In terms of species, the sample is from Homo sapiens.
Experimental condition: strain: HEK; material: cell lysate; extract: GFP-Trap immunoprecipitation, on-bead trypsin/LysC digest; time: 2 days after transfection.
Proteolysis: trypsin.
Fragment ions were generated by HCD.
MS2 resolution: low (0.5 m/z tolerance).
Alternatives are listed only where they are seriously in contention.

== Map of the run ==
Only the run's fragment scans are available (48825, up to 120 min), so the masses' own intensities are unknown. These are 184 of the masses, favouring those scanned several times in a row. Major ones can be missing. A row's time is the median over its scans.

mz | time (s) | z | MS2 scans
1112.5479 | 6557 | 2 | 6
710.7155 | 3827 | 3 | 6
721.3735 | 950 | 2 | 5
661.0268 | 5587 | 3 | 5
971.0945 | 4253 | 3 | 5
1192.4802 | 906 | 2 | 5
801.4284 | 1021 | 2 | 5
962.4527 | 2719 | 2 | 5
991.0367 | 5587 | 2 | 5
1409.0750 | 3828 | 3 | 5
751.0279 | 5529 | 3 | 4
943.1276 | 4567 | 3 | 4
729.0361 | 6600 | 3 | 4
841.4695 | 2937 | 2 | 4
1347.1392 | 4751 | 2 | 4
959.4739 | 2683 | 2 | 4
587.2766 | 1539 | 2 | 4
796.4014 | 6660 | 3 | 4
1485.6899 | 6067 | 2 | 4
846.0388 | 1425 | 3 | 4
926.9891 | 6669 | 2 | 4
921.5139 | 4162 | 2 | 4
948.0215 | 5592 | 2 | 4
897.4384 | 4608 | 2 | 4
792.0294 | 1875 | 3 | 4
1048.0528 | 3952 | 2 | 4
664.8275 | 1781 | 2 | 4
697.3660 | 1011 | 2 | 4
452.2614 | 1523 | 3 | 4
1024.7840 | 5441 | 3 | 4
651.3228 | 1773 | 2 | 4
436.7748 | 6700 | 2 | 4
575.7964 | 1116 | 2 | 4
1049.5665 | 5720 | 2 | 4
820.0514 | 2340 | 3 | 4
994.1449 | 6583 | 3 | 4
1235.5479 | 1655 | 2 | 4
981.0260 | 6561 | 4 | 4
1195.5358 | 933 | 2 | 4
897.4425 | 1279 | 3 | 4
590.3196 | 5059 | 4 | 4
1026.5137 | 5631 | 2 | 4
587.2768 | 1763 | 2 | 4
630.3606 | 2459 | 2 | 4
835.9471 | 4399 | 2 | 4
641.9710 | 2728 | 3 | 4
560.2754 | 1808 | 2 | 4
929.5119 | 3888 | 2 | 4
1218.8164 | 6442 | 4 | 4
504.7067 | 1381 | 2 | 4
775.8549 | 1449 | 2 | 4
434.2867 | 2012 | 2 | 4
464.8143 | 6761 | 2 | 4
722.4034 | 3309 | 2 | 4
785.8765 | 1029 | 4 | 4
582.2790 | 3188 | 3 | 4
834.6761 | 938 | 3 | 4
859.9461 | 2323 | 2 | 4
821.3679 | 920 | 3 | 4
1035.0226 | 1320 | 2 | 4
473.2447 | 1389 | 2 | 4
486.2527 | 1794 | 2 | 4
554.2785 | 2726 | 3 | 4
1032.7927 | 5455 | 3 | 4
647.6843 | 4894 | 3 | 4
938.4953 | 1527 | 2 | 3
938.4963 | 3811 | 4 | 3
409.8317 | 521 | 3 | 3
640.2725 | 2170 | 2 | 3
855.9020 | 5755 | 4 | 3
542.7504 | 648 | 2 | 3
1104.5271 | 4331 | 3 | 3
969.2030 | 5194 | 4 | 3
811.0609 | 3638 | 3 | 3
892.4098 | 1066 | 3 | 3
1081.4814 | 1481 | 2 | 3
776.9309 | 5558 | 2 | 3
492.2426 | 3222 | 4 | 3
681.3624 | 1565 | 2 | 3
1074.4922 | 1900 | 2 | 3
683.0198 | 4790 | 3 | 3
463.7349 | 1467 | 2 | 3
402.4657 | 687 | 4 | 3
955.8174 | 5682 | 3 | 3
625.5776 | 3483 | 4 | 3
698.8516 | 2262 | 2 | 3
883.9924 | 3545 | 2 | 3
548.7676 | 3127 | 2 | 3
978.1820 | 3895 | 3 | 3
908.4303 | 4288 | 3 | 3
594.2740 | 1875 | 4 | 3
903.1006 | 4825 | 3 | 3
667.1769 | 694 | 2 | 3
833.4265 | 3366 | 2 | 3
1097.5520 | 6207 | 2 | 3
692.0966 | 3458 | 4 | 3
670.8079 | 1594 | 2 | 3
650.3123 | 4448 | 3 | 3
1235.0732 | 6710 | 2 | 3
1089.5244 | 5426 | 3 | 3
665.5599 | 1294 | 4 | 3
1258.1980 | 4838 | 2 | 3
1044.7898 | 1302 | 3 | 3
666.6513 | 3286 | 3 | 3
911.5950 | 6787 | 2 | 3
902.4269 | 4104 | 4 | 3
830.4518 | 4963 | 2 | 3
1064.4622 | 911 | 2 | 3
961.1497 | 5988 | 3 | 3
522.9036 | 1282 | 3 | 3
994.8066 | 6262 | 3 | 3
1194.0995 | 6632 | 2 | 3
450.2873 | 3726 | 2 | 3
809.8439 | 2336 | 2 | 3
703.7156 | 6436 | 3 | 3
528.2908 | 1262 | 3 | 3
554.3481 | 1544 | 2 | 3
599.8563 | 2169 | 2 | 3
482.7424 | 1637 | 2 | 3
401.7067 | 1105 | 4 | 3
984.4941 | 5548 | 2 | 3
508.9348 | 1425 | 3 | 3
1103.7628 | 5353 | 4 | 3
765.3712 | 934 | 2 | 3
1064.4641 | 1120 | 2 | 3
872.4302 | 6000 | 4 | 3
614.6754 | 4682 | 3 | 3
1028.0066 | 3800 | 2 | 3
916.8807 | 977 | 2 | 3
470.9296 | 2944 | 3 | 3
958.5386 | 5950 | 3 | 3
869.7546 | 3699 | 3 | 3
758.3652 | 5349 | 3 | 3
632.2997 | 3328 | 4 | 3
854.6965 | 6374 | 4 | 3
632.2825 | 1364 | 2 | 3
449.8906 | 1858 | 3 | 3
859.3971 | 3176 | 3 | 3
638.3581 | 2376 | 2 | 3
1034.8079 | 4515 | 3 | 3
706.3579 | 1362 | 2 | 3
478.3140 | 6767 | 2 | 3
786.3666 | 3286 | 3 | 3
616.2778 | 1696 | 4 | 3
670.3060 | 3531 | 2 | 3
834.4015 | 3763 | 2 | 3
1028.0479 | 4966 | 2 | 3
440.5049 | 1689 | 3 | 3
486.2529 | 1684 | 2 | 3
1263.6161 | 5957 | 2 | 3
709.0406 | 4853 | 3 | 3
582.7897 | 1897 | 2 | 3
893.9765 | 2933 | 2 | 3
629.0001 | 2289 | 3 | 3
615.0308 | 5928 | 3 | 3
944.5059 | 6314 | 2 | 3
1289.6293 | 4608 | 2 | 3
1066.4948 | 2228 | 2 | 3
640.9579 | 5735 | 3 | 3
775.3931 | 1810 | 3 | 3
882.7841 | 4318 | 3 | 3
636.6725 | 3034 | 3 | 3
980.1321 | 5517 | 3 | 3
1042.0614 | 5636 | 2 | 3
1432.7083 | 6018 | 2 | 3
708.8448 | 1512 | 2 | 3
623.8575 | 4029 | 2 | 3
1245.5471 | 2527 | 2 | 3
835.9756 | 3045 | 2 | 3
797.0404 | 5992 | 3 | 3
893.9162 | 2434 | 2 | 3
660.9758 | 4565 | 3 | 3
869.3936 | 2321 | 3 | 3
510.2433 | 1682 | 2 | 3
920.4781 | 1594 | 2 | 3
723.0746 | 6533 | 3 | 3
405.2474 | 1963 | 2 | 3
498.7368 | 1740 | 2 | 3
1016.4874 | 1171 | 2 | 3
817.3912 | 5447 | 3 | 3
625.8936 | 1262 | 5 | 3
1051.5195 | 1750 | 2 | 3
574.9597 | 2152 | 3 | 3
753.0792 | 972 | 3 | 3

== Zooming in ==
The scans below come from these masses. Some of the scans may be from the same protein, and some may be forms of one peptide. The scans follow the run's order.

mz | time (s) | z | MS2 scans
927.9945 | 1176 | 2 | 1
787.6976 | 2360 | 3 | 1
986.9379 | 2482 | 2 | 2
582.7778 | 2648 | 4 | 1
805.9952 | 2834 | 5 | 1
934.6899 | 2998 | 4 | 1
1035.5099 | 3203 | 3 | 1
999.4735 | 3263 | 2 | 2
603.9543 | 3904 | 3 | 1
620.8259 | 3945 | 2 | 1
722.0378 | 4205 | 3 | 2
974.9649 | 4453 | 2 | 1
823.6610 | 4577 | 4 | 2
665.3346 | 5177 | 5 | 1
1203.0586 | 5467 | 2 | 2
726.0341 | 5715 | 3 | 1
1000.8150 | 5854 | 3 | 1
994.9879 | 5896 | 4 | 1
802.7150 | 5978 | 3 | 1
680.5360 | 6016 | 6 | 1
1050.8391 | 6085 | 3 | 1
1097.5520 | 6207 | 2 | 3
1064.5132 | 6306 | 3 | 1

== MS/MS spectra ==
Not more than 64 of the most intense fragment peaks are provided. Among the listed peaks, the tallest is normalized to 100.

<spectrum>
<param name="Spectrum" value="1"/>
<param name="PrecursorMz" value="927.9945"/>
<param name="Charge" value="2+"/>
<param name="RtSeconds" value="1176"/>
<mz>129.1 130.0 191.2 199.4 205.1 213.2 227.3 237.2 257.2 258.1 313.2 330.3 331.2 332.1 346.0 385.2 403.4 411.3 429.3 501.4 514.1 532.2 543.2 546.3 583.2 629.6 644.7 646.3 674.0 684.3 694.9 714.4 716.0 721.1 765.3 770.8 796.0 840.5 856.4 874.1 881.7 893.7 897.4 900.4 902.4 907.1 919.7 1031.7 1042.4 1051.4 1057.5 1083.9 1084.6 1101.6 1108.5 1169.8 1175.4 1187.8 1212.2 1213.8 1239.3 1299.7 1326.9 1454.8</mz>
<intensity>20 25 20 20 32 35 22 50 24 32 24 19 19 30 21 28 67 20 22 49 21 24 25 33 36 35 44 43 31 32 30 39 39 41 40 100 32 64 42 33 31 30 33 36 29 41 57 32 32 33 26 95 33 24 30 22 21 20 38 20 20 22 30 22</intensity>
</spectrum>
Best hit: unknown

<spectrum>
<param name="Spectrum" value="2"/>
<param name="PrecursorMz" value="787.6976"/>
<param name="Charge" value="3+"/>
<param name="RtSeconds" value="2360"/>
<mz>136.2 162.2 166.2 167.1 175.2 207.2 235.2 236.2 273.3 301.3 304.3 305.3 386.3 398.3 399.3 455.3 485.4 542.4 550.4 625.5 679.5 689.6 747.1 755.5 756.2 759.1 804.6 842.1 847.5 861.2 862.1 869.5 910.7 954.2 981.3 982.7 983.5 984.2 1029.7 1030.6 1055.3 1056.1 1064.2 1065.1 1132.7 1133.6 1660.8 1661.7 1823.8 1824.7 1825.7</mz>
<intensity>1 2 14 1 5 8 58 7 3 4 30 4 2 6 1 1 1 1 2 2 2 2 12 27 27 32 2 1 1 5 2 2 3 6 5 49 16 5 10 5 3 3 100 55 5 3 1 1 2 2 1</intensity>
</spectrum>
Best hit: PHYGSVLDNERLTAEEMDER 99%
Peak assignments:
175.2,y1
304.3,y2
625.5,y10^2
747.1,y12^2
861.2,y14^2
910.7,y15^2
954.2,y16^2
982.7,y17^2
1064.2,y18^2
1132.7,y19^2
755.5,y19^3
235.2,b2
398.3,b3
455.3,b4
542.4,b5
869.5,b8
1029.7,b18^2
1055.3,y18-18^2
207.2,a2
136.2,Y immonium
399.3,b3 M+1

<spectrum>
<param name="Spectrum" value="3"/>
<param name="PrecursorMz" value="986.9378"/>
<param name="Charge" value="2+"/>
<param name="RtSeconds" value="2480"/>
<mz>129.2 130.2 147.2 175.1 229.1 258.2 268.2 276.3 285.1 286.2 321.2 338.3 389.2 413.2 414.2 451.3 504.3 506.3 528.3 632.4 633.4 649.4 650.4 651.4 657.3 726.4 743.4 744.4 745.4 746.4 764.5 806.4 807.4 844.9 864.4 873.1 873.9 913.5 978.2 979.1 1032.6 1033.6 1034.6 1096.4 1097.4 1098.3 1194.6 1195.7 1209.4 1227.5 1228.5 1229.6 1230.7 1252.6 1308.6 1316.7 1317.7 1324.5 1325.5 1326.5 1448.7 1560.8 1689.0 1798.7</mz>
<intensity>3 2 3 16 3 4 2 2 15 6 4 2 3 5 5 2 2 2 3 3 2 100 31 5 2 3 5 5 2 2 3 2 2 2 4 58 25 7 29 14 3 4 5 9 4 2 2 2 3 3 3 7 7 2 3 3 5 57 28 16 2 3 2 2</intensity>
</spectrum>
Best hit: IDMSSNNGCMRDPTLYR 90%
Peak assignments:
175.1,y1
338.3,y2
451.3,y3
649.4,y5
764.5,y6
873.1,y15^2
229.1,b2
1209.4,b11
1324.5,b12
1798.7,b16
321.2,y2-17
632.4,y5-17
1033.6,y8-18
1034.6,y8-17
1194.6,y10-17
1308.6,y11-17
744.4,b7-18
978.2,precursor-18^2
650.4,y5 M+1
1195.7,y10-17 M+1

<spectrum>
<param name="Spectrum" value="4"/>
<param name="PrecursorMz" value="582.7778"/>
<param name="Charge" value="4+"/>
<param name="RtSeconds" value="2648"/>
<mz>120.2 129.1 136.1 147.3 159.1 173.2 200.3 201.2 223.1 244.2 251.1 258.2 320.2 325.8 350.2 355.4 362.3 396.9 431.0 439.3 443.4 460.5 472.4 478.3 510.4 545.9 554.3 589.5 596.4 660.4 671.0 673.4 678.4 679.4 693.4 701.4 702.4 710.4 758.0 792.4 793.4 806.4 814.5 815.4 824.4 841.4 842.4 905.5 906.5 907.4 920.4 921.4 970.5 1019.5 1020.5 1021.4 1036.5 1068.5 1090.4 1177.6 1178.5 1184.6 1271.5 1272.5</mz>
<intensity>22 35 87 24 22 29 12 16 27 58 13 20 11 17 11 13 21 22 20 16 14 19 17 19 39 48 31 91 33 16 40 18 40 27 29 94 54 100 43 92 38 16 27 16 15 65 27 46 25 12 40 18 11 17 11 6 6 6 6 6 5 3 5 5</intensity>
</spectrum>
Best hit: KYFDFLSSYSAVNQGHCHPK 90%
Peak assignments:
147.3,y1
244.2,y2
678.4,y6
806.4,y7
920.4,y8
1019.5,y9
510.4,y9^2
1090.4,y10
545.9,y10^2
1177.6,y11
589.5,y11^2
671.0,y12^2
758.0,y14^2
439.3,b3
554.3,b4
701.4,b5
814.5,b6
129.1,y1-18
660.4,y6-18
970.5,b8-18
673.4,a5
120.2,F immonium
136.1,Y immonium
702.4,b5 M+1
815.4,b6 M+1
921.4,y8 M+1
1020.5,y9 M+1
1178.5,y11 M+1

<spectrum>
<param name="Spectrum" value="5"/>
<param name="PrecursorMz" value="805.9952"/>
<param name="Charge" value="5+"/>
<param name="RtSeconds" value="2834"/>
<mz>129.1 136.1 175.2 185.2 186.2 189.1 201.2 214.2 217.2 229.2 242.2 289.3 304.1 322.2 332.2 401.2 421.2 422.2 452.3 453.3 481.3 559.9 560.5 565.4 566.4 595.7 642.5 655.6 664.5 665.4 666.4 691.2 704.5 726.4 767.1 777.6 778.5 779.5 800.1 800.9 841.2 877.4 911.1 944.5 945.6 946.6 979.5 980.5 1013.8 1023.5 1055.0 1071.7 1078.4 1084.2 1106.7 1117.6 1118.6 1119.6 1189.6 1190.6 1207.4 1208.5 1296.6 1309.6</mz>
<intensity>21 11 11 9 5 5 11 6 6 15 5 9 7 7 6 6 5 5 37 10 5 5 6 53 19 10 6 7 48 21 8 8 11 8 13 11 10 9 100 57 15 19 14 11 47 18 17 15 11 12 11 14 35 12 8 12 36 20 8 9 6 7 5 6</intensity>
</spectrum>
Best hit: VEATKNETSAPFKERPTPSLNNNCTTSEDSLVLYNR 90%
Peak assignments:
175.2,y1
289.3,y2
452.3,y3
565.4,y4
664.5,y5
777.6,y6
979.5,y8
1296.6,y11
229.2,b2
401.2,b4
322.2,b6^2
691.2,b19^3
877.4,b24^3
911.1,b25^3
1055.0,b29^3
201.2,a2 or b4^2
767.1,b14^2 or b21^3
136.1,Y immonium
453.3,y3 M+1
566.4,y4 M+1
665.4,y5 M+1

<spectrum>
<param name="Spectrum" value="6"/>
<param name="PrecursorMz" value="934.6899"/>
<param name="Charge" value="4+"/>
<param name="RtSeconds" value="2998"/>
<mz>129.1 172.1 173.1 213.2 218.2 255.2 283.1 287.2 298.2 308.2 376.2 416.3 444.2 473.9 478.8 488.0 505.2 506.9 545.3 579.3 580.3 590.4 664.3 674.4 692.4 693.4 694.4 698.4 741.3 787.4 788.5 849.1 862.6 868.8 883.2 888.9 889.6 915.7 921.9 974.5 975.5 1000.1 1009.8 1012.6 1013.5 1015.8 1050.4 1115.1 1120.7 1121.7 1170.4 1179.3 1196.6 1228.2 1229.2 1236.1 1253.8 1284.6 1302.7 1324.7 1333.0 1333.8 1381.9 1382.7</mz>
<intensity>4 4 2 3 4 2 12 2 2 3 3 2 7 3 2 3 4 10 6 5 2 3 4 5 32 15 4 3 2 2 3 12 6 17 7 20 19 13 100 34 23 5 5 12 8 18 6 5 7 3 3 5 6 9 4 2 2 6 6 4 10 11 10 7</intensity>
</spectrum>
Best hit: TGKEYIPGQPPLSQSSDSSPTRNS(ph)EPAGLETPEAK 55% or TGKEYIPGQPPLSQSSDSS(ph)PTRNSEPAGLETPEAK 30% or TGKEYIPGQPPLSQSSDSSPT(ph)RNSEPAGLETPEAK 5%
Peak assignments (best match):
218.2,y2
444.2,y4
545.3,y5
787.4,y7
1012.6,y10
506.9,y10^2
1120.7,y21^2
1228.2,y23^2
1381.9,y26^2
921.9,y26^3
287.2,b3
416.3,b4
579.3,b5
692.4,b6
974.5,b9
129.1,y1-18
1324.7,y13-98
888.9,y16^2 or y26-98^3
1015.8,y29^3 or b29-18^3
1333.0,y25^2 or y26-98^2
580.3,b5 M+1
693.4,b6 M+1
975.5,b9 M+1
1013.5,y10 M+1

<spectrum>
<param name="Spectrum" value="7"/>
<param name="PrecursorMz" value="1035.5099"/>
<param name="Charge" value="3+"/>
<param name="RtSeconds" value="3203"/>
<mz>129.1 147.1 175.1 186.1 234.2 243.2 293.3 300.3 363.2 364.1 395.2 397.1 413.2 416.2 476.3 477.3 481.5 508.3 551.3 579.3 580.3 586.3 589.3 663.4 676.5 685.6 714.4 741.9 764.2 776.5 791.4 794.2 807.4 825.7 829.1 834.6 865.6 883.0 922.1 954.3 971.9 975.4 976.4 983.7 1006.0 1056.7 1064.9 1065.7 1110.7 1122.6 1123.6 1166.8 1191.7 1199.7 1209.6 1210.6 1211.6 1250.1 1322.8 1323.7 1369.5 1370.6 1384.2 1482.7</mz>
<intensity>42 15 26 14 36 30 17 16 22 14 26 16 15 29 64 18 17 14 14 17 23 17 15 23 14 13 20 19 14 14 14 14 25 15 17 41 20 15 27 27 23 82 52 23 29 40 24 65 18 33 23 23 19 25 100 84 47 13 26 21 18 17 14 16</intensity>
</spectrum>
Best hit: TGQEYKPGNPPAEIGQNISSNSSASILESK picked at isotope +1 35% or TGQEYKPGNPPAEIGQN(deam)ISSNSSASILESK 20% or TGQEYKPGNPPAEIGQNISSN(deam)SSASILESK 15% or TGQEYKPGNPPAEIGQ(deam)NISSNSSASILESK 10%
Peak assignments (best match):
147.1,y1
234.2,y2
363.2,y3
476.3,y4
589.3,y5
676.5,y6
1122.6,y11
1209.6,y12
1322.8,y13
416.2,b4
579.3,b5
975.4,b9
1369.5,b13
685.6,b13^2
1482.7,b14
741.9,b14^2
129.1,y1-18
551.3,a5
834.6,b16^2 or y8
477.3,y4 M+1
976.4,b9 M+1
1123.6,y11 M+1
1210.6,y12 M+1
1323.7,y13 M+1
1370.6,b13 M+1

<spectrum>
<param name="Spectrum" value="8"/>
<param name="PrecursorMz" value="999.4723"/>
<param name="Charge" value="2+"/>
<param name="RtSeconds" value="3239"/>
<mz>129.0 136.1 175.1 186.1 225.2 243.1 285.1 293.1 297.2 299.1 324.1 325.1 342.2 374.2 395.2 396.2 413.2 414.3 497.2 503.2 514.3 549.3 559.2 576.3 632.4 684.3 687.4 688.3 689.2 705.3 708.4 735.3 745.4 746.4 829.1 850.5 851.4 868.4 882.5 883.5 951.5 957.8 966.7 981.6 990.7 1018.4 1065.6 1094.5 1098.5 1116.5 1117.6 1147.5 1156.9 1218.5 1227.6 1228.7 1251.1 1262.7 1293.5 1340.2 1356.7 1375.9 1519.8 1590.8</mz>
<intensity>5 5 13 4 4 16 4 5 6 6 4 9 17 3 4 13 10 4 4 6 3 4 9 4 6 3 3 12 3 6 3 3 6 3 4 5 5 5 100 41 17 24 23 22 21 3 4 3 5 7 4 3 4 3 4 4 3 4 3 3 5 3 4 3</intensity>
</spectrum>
Best hit: QNVAYEYLC[+31.9898]HLEEAKR 40%
Peak assignments:
175.1,y1
374.2,y3
503.2,y4
632.4,y5
745.4,y6
882.5,y7
829.1,y13^2
243.1,b2
342.2,b3
413.2,b4
576.3,b5
705.3,b6
868.4,b7
981.6,b8
1116.5,b9
285.1,y2-18
225.2,b2-18
324.1,b3-18
325.1,b3-17
395.2,b4-18
396.2,b4-17
559.2,b5-17
687.4,b6-18
688.3,b6-17
850.5,b7-18
1098.5,b9-18
990.7,precursor-18^2
136.1,Y immonium
414.3,b4 M+1
689.2,b6-17 M+1
746.4,y6 M+1
883.5,y7 M+1
1117.6,b9 M+1

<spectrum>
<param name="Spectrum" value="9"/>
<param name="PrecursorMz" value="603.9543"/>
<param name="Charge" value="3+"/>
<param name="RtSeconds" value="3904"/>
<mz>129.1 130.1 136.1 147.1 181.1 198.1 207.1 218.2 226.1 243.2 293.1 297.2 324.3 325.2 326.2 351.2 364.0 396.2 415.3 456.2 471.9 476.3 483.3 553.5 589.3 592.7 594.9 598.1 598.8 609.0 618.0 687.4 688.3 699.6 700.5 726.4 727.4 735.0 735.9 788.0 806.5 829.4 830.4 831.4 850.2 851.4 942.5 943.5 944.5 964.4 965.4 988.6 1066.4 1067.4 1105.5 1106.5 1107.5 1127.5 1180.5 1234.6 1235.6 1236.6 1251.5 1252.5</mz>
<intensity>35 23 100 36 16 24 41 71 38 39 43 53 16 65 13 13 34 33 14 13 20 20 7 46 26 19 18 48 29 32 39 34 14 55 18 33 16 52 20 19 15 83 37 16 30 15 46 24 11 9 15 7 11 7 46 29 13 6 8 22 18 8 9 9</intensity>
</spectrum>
Best hit: QNVAYEYLCHLEEAK 90%
Peak assignments:
147.1,y1
218.2,y2
476.3,y4
589.3,y5
726.4,y6
829.4,y7
415.3,y7^2
942.5,y8
471.9,y8^2
1105.5,y9
553.5,y9^2
1234.6,y10
618.0,y10^2
699.6,y11^2
735.0,y12^2
243.2,b2
129.1,y1-18
226.1,b2-17
324.3,b3-18
325.2,b3-17
396.2,b4-17
687.4,b6-18
788.0,b13-18^2
598.1,precursor-18^3
136.1,Y immonium
727.4,y6 M+1
830.4,y7 M+1
943.5,y8 M+1
1106.5,y9 M+1
1235.6,y10 M+1

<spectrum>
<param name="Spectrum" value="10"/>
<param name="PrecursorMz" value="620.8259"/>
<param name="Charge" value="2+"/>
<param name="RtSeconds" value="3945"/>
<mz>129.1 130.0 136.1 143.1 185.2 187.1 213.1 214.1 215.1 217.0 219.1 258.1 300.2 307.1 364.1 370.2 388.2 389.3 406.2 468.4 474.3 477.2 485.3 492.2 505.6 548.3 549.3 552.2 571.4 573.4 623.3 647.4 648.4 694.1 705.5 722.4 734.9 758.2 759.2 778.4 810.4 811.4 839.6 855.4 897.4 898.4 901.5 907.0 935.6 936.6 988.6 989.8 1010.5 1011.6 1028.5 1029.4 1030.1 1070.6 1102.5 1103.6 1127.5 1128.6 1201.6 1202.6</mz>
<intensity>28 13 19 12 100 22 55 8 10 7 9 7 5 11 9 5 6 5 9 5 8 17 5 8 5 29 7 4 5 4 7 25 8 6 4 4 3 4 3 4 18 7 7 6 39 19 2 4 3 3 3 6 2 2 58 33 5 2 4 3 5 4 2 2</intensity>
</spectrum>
Best hit: LVMSYVAAVCGK 90%
Peak assignments:
307.1,y3
406.2,y4
477.2,y5
548.3,y6
647.4,y7
810.4,y8
897.4,y9
1028.5,y10
1127.5,y11
213.1,b2
129.1,y1-18
187.1,y2-17
388.2,y4-18
1010.5,y10-18
185.2,a2
136.1,Y immonium
549.3,y6 M+1
648.4,y7 M+1
811.4,y8 M+1
898.4,y9 M+1
1029.4,y10 M+1
1128.6,y11 M+1

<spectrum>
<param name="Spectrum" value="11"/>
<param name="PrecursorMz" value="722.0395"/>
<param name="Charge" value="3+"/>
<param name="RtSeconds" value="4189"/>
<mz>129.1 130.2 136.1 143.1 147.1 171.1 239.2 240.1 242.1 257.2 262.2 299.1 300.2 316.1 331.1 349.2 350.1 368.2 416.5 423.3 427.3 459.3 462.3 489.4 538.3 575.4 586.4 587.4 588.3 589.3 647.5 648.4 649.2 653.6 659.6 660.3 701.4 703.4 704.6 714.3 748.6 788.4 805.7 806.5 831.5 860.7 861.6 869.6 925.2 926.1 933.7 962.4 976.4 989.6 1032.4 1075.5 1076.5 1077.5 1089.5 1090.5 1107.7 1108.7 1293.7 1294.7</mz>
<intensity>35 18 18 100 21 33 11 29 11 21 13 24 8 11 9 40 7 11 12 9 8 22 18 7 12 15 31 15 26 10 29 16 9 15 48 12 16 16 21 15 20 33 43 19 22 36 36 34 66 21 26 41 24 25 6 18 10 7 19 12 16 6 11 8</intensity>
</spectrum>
Best hit: GLQQQNSDWYLKQLLSDK 99%
Peak assignments:
147.1,y1
262.2,y2
349.2,y3
462.3,y4
575.4,y5
703.4,y6
831.5,y7
416.5,y7^2
1107.7,y9
1293.7,y10
647.5,y10^2
748.6,y12^2
805.7,y13^2
869.6,y14^2
933.7,y15^2
171.1,b2
299.1,b3
427.3,b4
129.1,y1-18
331.1,y3-18
538.3,b5-17
143.1,a2
136.1,Y immonium
350.1,y3 M+1
1108.7,y9 M+1
1294.7,y10 M+1

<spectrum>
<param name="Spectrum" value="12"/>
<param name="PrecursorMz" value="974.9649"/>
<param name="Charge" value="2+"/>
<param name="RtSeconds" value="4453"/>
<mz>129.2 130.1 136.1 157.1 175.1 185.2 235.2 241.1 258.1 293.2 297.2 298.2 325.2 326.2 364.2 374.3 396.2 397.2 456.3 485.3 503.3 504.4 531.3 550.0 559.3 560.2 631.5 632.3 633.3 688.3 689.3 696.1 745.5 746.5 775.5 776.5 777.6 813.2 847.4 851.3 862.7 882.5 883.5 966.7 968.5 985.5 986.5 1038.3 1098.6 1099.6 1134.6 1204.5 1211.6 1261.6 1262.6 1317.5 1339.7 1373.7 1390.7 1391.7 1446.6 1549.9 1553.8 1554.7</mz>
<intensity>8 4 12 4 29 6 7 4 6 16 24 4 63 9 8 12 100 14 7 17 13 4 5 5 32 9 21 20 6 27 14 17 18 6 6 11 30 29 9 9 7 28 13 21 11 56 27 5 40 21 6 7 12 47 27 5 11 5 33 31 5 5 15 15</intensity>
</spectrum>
Best hit: [-17.0265]-QNVAYEYLCHLEEAKR 90%
Peak assignments:
175.1,y1
374.3,y3
503.3,y4
632.3,y5
745.5,y6
882.5,y7
985.5,y8
1098.6,y9
550.0,y9^2
1261.6,y10
631.5,y10^2
1390.7,y11
696.1,y11^2
1553.8,y12
777.6,y12^2
813.2,y13^2
862.7,y14^2
325.2,b3
396.2,b4
559.3,b5
688.3,b6
851.3,b7
1204.5,b10
1317.5,b11
1446.6,b12
157.1,y1-18
485.3,y4-18
968.5,y8-17
1373.7,y11-17
297.2,a3
531.3,a5
136.1,Y immonium
397.2,b4 M+1
504.4,y4 M+1
560.2,b5 M+1
633.3,y5 M+1
689.3,b6 M+1
746.5,y6 M+1
883.5,y7 M+1
986.5,y8 M+1
1099.6,y9 M+1
1262.6,y10 M+1
1391.7,y11 M+1
1554.7,y12 M+1

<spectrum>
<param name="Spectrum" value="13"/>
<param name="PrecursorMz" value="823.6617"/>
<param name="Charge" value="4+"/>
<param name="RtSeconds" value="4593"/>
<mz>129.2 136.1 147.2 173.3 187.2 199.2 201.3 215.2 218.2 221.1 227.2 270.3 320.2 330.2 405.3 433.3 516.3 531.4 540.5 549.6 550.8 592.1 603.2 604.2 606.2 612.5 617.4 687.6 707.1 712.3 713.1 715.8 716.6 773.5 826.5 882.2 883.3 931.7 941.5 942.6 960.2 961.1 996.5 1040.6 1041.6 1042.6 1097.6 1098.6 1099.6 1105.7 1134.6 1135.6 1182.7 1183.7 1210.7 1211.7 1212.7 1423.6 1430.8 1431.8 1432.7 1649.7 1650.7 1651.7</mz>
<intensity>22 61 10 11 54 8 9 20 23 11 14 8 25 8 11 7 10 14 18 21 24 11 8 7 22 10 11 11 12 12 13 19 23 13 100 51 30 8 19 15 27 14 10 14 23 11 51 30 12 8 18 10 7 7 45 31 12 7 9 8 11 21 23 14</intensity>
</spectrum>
Best hit: TLSALRSPDVGLYGVIPECGETYHSDLAEAK 90%
Peak assignments:
147.2,y1
218.2,y2
531.4,y5
1134.6,y10
1423.6,y13
1649.7,y15
550.8,y15^3
882.2,y16^2
931.7,y17^2
960.2,y18^2
1041.6,y19^2
215.2,b2
826.5,b8
941.5,b9
1040.6,b10
1097.6,b11
549.6,b11^2
1210.7,b12
687.6,b13^2
1430.8,b14
715.8,b14^2
129.2,y1-18
330.2,y3-17
187.2,a2
1182.7,a12
136.1,Y immonium
1098.6,b11 M+1
1135.6,y10 M+1
1431.8,b14 M+1
1650.7,y15 M+1

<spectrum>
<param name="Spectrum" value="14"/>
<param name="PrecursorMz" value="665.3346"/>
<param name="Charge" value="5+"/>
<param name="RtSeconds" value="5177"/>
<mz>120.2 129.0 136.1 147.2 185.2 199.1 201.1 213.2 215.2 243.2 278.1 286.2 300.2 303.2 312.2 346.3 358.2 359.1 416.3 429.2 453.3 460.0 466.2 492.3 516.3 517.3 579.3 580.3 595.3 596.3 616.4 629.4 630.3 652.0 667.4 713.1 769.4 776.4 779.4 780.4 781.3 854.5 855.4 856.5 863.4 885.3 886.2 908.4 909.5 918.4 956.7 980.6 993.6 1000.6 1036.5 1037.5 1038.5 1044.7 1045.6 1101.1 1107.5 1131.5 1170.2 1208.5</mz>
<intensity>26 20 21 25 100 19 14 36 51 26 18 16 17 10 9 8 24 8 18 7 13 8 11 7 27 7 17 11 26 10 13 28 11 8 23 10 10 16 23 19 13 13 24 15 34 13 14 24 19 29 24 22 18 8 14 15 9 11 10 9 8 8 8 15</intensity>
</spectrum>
Best hit: VILEDVAMLHIKPDQ(deam)FTYTSDHFETIMK 40% or VILEDVAMLHIKPDQFTYTSDHFETIMK picked at isotope +1 35%
Peak assignments (best match):
147.2,y1
278.1,y2
492.3,y4
453.3,y7^2
1107.5,y9
1208.5,y10
1170.2,y19^2
213.2,b2
185.2,a2
120.2,F immonium
136.1,Y immonium

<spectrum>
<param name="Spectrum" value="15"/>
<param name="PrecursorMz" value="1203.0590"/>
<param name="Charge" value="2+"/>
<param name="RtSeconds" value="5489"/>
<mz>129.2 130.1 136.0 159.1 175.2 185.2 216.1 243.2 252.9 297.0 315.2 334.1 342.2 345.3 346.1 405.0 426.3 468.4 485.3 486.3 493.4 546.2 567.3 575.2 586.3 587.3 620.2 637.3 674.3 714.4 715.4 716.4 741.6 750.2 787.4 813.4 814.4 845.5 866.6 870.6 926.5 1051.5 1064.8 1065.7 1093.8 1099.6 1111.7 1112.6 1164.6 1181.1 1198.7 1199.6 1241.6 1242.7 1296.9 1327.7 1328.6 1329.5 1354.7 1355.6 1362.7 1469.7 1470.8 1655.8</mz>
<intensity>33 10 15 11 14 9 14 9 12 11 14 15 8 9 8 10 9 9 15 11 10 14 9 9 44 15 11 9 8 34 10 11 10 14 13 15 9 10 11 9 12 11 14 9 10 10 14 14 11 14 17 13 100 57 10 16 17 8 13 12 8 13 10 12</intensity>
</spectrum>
Best hit: WM[+15.9949]EACLGEDLPPTTELEEGLR 90%
Peak assignments:
175.2,y1
345.3,y3
716.4,y6
845.5,y7
1241.6,y11
1354.7,y12
1469.7,y13
1655.8,y15
334.1,b2
637.3,b5
750.2,b6
1051.5,b9
586.3,y5-17
620.2,b5-17
587.3,y5-17 M+1
1242.7,y11 M+1
1355.6,y12 M+1
1470.8,y13 M+1

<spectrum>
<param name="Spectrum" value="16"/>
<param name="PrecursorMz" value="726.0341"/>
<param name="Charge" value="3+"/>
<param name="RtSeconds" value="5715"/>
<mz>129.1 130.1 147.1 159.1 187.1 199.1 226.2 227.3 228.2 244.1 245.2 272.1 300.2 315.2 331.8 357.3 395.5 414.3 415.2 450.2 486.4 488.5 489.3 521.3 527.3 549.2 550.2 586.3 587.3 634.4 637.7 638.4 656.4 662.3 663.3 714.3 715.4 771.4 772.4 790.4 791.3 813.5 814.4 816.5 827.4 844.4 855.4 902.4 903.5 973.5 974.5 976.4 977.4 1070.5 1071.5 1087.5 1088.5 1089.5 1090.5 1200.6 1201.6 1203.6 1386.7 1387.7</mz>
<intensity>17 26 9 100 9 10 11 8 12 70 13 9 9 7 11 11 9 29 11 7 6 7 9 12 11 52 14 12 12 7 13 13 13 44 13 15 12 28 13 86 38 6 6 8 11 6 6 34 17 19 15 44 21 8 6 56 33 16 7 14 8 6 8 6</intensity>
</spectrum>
Best hit: HTD(-h2o)NVIQWLNAMDEIGLPK 50% or HT(-h2o)DNVIQWLNAMDEIGLPK 35%
Peak assignments (best match):
147.1,y1
244.1,y2
357.3,y3
414.3,y4
527.3,y5
656.4,y6
771.4,y7
902.4,y8
973.5,y9
1087.5,y10
1200.6,y11
1386.7,y12
814.4,y14^2
450.2,b4
549.2,b5
662.3,b6
331.8,b6^2
790.4,b7
976.4,b8
1203.6,b10
637.7,b11^2
129.1,y1-18
130.1,y1-17
1070.5,y10-17
816.5,b14-18^2
521.3,a5
634.4,a6
159.1,W immonium
415.2,y4 M+1
550.2,b5 M+1
663.3,b6 M+1
791.3,b7 M+1
903.5,y8 M+1
974.5,y9 M+1
977.4,b8 M+1
1088.5,y10 M+1
1201.6,y11 M+1

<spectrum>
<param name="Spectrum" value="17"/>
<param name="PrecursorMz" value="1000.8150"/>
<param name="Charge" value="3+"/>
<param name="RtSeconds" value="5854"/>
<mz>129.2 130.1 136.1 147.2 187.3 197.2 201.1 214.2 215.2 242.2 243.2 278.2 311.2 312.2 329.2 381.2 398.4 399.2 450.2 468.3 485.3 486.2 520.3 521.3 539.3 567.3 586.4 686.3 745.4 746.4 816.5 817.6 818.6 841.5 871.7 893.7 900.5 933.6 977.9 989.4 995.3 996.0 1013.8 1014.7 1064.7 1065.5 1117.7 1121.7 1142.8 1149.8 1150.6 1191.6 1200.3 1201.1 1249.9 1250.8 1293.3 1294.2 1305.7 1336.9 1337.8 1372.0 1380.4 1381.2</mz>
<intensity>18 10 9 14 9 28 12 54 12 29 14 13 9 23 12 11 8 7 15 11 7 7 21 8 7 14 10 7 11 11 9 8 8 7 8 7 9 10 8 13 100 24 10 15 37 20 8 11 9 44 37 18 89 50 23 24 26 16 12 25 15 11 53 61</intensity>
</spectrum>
Best hit: QLSSSVTGLTNIEEENCQRYLDELMK 90%
Peak assignments:
147.2,y1
278.2,y2
520.3,y4
900.5,y14^2
1013.8,y16^2
1064.7,y17^2
1149.8,y19^2
1200.3,y20^2
1249.9,y21^2
1293.3,y22^2
1336.9,y23^2
1380.4,y24^2
242.2,b2
329.2,b3
1305.7,b23^2
311.2,b3-18
312.2,b3-17
398.4,b4-18
485.3,b5-18
686.3,b7-17
214.2,a2
136.1,Y immonium
521.3,y4 M+1

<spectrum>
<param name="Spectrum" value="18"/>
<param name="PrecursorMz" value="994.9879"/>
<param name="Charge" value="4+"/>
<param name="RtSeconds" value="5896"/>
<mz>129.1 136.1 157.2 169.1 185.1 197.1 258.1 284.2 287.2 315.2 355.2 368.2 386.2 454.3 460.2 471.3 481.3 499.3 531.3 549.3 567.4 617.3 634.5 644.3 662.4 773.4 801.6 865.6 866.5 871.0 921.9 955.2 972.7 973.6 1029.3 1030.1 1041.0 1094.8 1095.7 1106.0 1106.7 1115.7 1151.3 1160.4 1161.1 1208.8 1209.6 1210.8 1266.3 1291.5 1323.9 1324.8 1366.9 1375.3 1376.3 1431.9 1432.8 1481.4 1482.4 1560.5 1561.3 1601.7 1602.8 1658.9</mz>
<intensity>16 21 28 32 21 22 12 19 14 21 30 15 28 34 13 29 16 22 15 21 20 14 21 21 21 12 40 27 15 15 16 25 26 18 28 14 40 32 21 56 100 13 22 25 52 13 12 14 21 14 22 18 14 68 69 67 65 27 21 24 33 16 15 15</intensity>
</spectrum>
Best hit: ALSGGLYPVSAVLCDDDIMLTIKPGEHGSTYGGNPLGCR 90%
Peak assignments:
773.4,y8
1601.7,y16
801.6,y16^2
865.6,y17^2
921.9,y18^2
972.7,y19^2
1029.3,y20^2
1094.8,y21^2
1151.3,y22^2
1208.8,y23^2
1266.3,y24^2
1323.9,y25^2
1375.3,y26^2
1431.9,y27^2
1481.4,y28^2
1560.5,y30^2
1041.0,y30^3
1106.0,y32^3
1160.4,y33^3
185.1,b2
386.2,b5
499.3,b6
662.4,b7
368.2,b5-18
481.3,b6-18
644.3,b7-18
471.3,a6
634.5,a7
157.2,a2 or y1-18
1115.7,b12 or b22-18^2
136.1,Y immonium

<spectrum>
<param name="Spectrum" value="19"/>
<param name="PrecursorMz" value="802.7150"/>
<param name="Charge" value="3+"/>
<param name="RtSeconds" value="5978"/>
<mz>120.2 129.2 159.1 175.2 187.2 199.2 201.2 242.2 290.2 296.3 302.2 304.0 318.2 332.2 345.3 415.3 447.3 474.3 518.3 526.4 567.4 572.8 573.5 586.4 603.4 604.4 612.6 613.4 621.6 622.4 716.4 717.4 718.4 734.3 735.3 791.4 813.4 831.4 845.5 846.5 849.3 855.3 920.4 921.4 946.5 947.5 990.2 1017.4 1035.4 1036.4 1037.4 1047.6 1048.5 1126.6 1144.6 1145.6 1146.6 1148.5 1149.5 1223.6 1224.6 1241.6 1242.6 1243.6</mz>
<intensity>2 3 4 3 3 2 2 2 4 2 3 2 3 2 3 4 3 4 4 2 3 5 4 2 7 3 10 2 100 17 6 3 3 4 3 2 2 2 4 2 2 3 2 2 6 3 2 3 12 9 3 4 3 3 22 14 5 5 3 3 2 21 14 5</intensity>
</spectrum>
Best hit: WM[+15.9949]EACLGEDLPPTTELEEGLR picked at isotope +1 65% or WMEACLGEDLP[+15.9949]PTTELEEGLR picked at isotope +1 20%
Peak assignments (best match):
175.2,y1
345.3,y3
474.3,y4
603.4,y5
302.2,y5^2
716.4,y6
845.5,y7
946.5,y8
1047.6,y9
1144.6,y10
572.8,y10^2
1241.6,y11
621.6,y11^2
1126.6,y10-18
1223.6,y11-18
612.6,y11-18^2
604.4,y5 M+1
717.4,y6 M+1
846.5,y7 M+1
947.5,y8 M+1
1048.5,y9 M+1
1145.6,y10 M+1
1242.6,y11 M+1

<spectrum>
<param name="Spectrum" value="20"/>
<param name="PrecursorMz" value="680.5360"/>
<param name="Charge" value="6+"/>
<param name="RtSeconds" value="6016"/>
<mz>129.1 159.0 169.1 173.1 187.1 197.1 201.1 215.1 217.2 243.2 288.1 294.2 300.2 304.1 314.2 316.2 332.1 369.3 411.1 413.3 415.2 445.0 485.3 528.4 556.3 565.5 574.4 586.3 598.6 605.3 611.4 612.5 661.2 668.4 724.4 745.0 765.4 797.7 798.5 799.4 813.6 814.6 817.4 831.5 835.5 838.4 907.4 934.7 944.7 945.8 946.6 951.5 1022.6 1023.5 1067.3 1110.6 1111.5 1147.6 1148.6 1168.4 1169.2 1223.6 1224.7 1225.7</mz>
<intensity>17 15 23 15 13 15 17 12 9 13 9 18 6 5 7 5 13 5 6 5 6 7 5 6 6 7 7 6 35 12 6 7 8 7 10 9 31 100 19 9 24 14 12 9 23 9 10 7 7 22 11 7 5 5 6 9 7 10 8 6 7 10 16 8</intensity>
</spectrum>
Best hit: VTWLAETTHALPIPVICVTYEHLITKPVLGKDEDFK picked at isotope +1 90%
Peak assignments:
294.2,y2
838.4,y7
951.5,y8
1147.6,y10
574.4,y10^2
1067.3,y18^2
745.0,y19^3
1168.4,y20^2
1224.7,y21^2
201.1,b2
1110.6,b10
1223.6,b11
612.5,b11^2
1023.5,b19^2
129.1,y1-18
369.3,b3-18
173.1,a2
159.0,W immonium
1111.5,b10 M+1
1148.6,y10 M+1

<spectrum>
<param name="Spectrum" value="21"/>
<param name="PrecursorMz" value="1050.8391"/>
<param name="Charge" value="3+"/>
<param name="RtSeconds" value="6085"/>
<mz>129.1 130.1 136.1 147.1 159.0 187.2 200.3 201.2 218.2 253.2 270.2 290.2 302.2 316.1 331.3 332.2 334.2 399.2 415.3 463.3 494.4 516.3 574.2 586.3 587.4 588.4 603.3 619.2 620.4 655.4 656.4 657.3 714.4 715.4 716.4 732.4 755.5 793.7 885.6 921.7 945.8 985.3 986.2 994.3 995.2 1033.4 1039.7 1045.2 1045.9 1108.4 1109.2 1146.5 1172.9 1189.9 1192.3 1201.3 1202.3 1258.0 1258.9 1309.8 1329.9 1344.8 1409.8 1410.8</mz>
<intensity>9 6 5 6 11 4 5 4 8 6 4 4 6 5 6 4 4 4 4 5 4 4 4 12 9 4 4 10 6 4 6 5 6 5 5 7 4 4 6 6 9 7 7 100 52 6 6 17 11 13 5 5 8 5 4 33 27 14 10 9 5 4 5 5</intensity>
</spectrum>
Best hit: WM[+15.9949]EACLGEDLPPTTELEEGLRNGVYLAK 90%
Peak assignments:
147.1,y1
218.2,y2
331.3,y3
494.4,y4
945.8,y17^2
994.3,y18^2
1108.4,y20^2
1172.9,y21^2
1201.3,y22^2
1258.0,y23^2
1344.8,y25^2
334.2,b2
463.3,b3
129.1,y1-18
316.1,b2-18
619.2,b5-18
732.4,b6-18
1033.4,b9-18
1146.5,b10-18
1045.2,precursor-18^3
136.1,Y immonium
159.0,W immonium

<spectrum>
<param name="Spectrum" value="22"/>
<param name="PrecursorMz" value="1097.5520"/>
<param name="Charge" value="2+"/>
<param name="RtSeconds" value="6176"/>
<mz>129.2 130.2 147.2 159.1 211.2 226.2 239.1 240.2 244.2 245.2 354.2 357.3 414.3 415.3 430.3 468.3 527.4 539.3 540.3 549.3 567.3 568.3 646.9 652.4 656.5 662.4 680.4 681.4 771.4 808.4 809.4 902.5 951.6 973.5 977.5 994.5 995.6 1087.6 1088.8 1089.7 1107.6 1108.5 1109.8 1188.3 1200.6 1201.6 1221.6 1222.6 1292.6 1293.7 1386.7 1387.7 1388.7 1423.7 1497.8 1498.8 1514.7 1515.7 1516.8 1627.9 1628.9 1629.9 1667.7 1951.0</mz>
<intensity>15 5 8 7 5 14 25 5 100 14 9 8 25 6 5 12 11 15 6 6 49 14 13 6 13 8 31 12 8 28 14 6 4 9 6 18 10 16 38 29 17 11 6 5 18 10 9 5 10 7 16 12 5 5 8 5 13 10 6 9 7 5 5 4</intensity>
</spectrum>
Best hit: HTDNVIQWLNAMDEIGLPK 99%
Peak assignments:
147.2,y1
244.2,y2
357.3,y3
414.3,y4
527.4,y5
656.5,y6
771.4,y7
902.5,y8
973.5,y9
1087.6,y10
1200.6,y11
1386.7,y12
1514.7,y13
1627.9,y14
239.1,b2
354.2,b3
468.3,b4
567.3,b5
680.4,b6
808.4,b7
994.5,b8
1107.6,b9
1221.6,b10
1292.6,b11
646.9,b11^2
1423.7,b12
1667.7,b14
1951.0,b17
129.2,y1-18
226.2,y2-18
1497.8,y13-17
549.3,b5-18
662.4,b6-18
977.5,b8-17
211.2,a2
539.3,a5
652.4,a6
1088.8,precursor-18^2
159.1,W immonium
415.3,y4 M+1
568.3,b5 M+1
681.4,b6 M+1
809.4,b7 M+1
995.6,b8 M+1
1108.5,b9 M+1
1201.6,y11 M+1
1222.6,b10 M+1
1293.7,b11 M+1
1387.7,y12 M+1
1498.8,y13-17 M+1
1515.7,y13 M+1
1628.9,y14 M+1

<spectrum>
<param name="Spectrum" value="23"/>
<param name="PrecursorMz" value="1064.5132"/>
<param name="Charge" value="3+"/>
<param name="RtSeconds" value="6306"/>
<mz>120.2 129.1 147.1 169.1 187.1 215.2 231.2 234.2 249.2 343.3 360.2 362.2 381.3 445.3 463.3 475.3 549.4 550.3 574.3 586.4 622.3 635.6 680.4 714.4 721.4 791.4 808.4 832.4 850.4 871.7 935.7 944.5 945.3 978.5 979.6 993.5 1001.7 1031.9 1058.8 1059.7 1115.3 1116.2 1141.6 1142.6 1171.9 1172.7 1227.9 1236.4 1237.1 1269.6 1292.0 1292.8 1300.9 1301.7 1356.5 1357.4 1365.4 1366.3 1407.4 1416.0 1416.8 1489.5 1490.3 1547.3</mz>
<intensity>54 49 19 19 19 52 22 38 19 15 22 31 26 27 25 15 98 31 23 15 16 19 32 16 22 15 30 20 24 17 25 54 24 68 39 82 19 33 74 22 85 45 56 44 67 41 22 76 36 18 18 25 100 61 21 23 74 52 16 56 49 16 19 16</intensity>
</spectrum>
Best hit: VDFTEEEINNMKTELEKYGIQMPAFSK 99%
Peak assignments:
147.1,y1
234.2,y2
381.3,y3
549.4,y5
680.4,y6
808.4,y7
978.5,y9
1141.6,y10
1269.6,y11
635.6,y11^2
871.7,y15^2
935.7,y16^2
1115.3,y19^2
1171.9,y20^2
1236.4,y21^2
1300.9,y22^2
1365.4,y23^2
1416.0,y24^2
944.5,y24^3
1489.5,y25^2
993.5,y25^3
1031.9,y26^3
215.2,b2
362.2,b3
463.3,b4
721.4,b6
850.4,b7
129.1,y1-18
791.4,y7-17
445.3,b4-18
574.3,b5-18
187.1,a2
1058.8,precursor-18^3
120.2,F immonium
550.3,y5 M+1
979.6,y9 M+1
1142.6,y10 M+1

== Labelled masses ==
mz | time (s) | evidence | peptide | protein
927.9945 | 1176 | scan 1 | unknown | -
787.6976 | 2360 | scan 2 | PHYGSVLDNERLTAEEMDER | IQGAP1
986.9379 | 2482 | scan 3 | IDMSSNNGCMRDPTLYR | EPRS1
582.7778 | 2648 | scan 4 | KYFDFLSSYSAVNQGHCHPK | OAT
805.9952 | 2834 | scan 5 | VEATKNETSAPFKERPTPSLNNNCTTSEDSLVLYNR | EPRS1
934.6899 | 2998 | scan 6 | TGKEYIPGQPPLSQSSDSSPTRNS(ph)EPAGLETPEAK (site uncertain) | EPRS1
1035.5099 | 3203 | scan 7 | TGQEYKPGNPPAEIGQNISSNSSASILESK picked at isotope +1 (modification uncertain) | EPRS1
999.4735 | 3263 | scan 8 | QNVAYEYLC[+31.9898]HLEEAKR (only a guess) | IQGAP1, if the peptide is right
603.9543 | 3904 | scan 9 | QNVAYEYLCHLEEAK | IQGAP1
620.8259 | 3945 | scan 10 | LVMSYVAAVCGK | MYO1B (or a close relative)
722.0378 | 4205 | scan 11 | GLQQQNSDWYLKQLLSDK | IQGAP1
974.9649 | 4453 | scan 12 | [-17.0265]-QNVAYEYLCHLEEAKR | IQGAP1
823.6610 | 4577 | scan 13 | TLSALRSPDVGLYGVIPECGETYHSDLAEAK | IQGAP1
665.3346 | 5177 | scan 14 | VILEDVAMLHIKPDQ(deam)FTYTSDHFETIMK (only a guess) | EPRS1, if the peptide is right
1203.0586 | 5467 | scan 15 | WM[+15.9949]EACLGEDLPPTTELEEGLR | IQGAP1
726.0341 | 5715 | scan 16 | HTD(-h2o)NVIQWLNAMDEIGLPK (site uncertain) | IQGAP1
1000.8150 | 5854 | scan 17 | QLSSSVTGLTNIEEENCQRYLDELMK | IQGAP1
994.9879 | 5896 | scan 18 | ALSGGLYPVSAVLCDDDIMLTIKPGEHGSTYGGNPLGCR | OAT
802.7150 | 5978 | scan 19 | WM[+15.9949]EACLGEDLPPTTELEEGLR picked at isotope +1 (site uncertain) | IQGAP1
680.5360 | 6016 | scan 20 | VTWLAETTHALPIPVICVTYEHLITKPVLGKDEDFK picked at isotope +1 | EPRS1
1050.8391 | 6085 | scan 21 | WM[+15.9949]EACLGEDLPPTTELEEGLRNGVYLAK | IQGAP1
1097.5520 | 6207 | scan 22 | HTDNVIQWLNAMDEIGLPK | IQGAP1
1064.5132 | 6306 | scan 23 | VDFTEEEINNMKTELEKYGIQMPAFSK | IQGAP1

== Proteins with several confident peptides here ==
- Scans 2, 9, 11, 12, 13, 15, 16, 17, 19, 21, 22 and 23: 10 peptides of Ras GTPase-activating-like protein IQGAP1 (IQGAP1, P46940). These scans cover residues 15-34, 37-80, 112-130, 175-201, 337-354, 478-503 and 642-672 of its 1657 residues. Scan 8 may belong here too.
- Scans 3, 5, 6, 7 and 20: 5 peptides of Bifunctional glutamate/proline--tRNA ligase (EPRS1, P07814). These scans cover residues 342-358, 607-642, 721-756, 795-824 and 868-902 of its 1512 residues. Scan 14 may belong here too.
- Scans 4 and 18: 2 peptides of Ornithine aminotransferase, mitochondrial (OAT, P04181). These scans cover residues 77-96 and 293-331 of its 439 residues.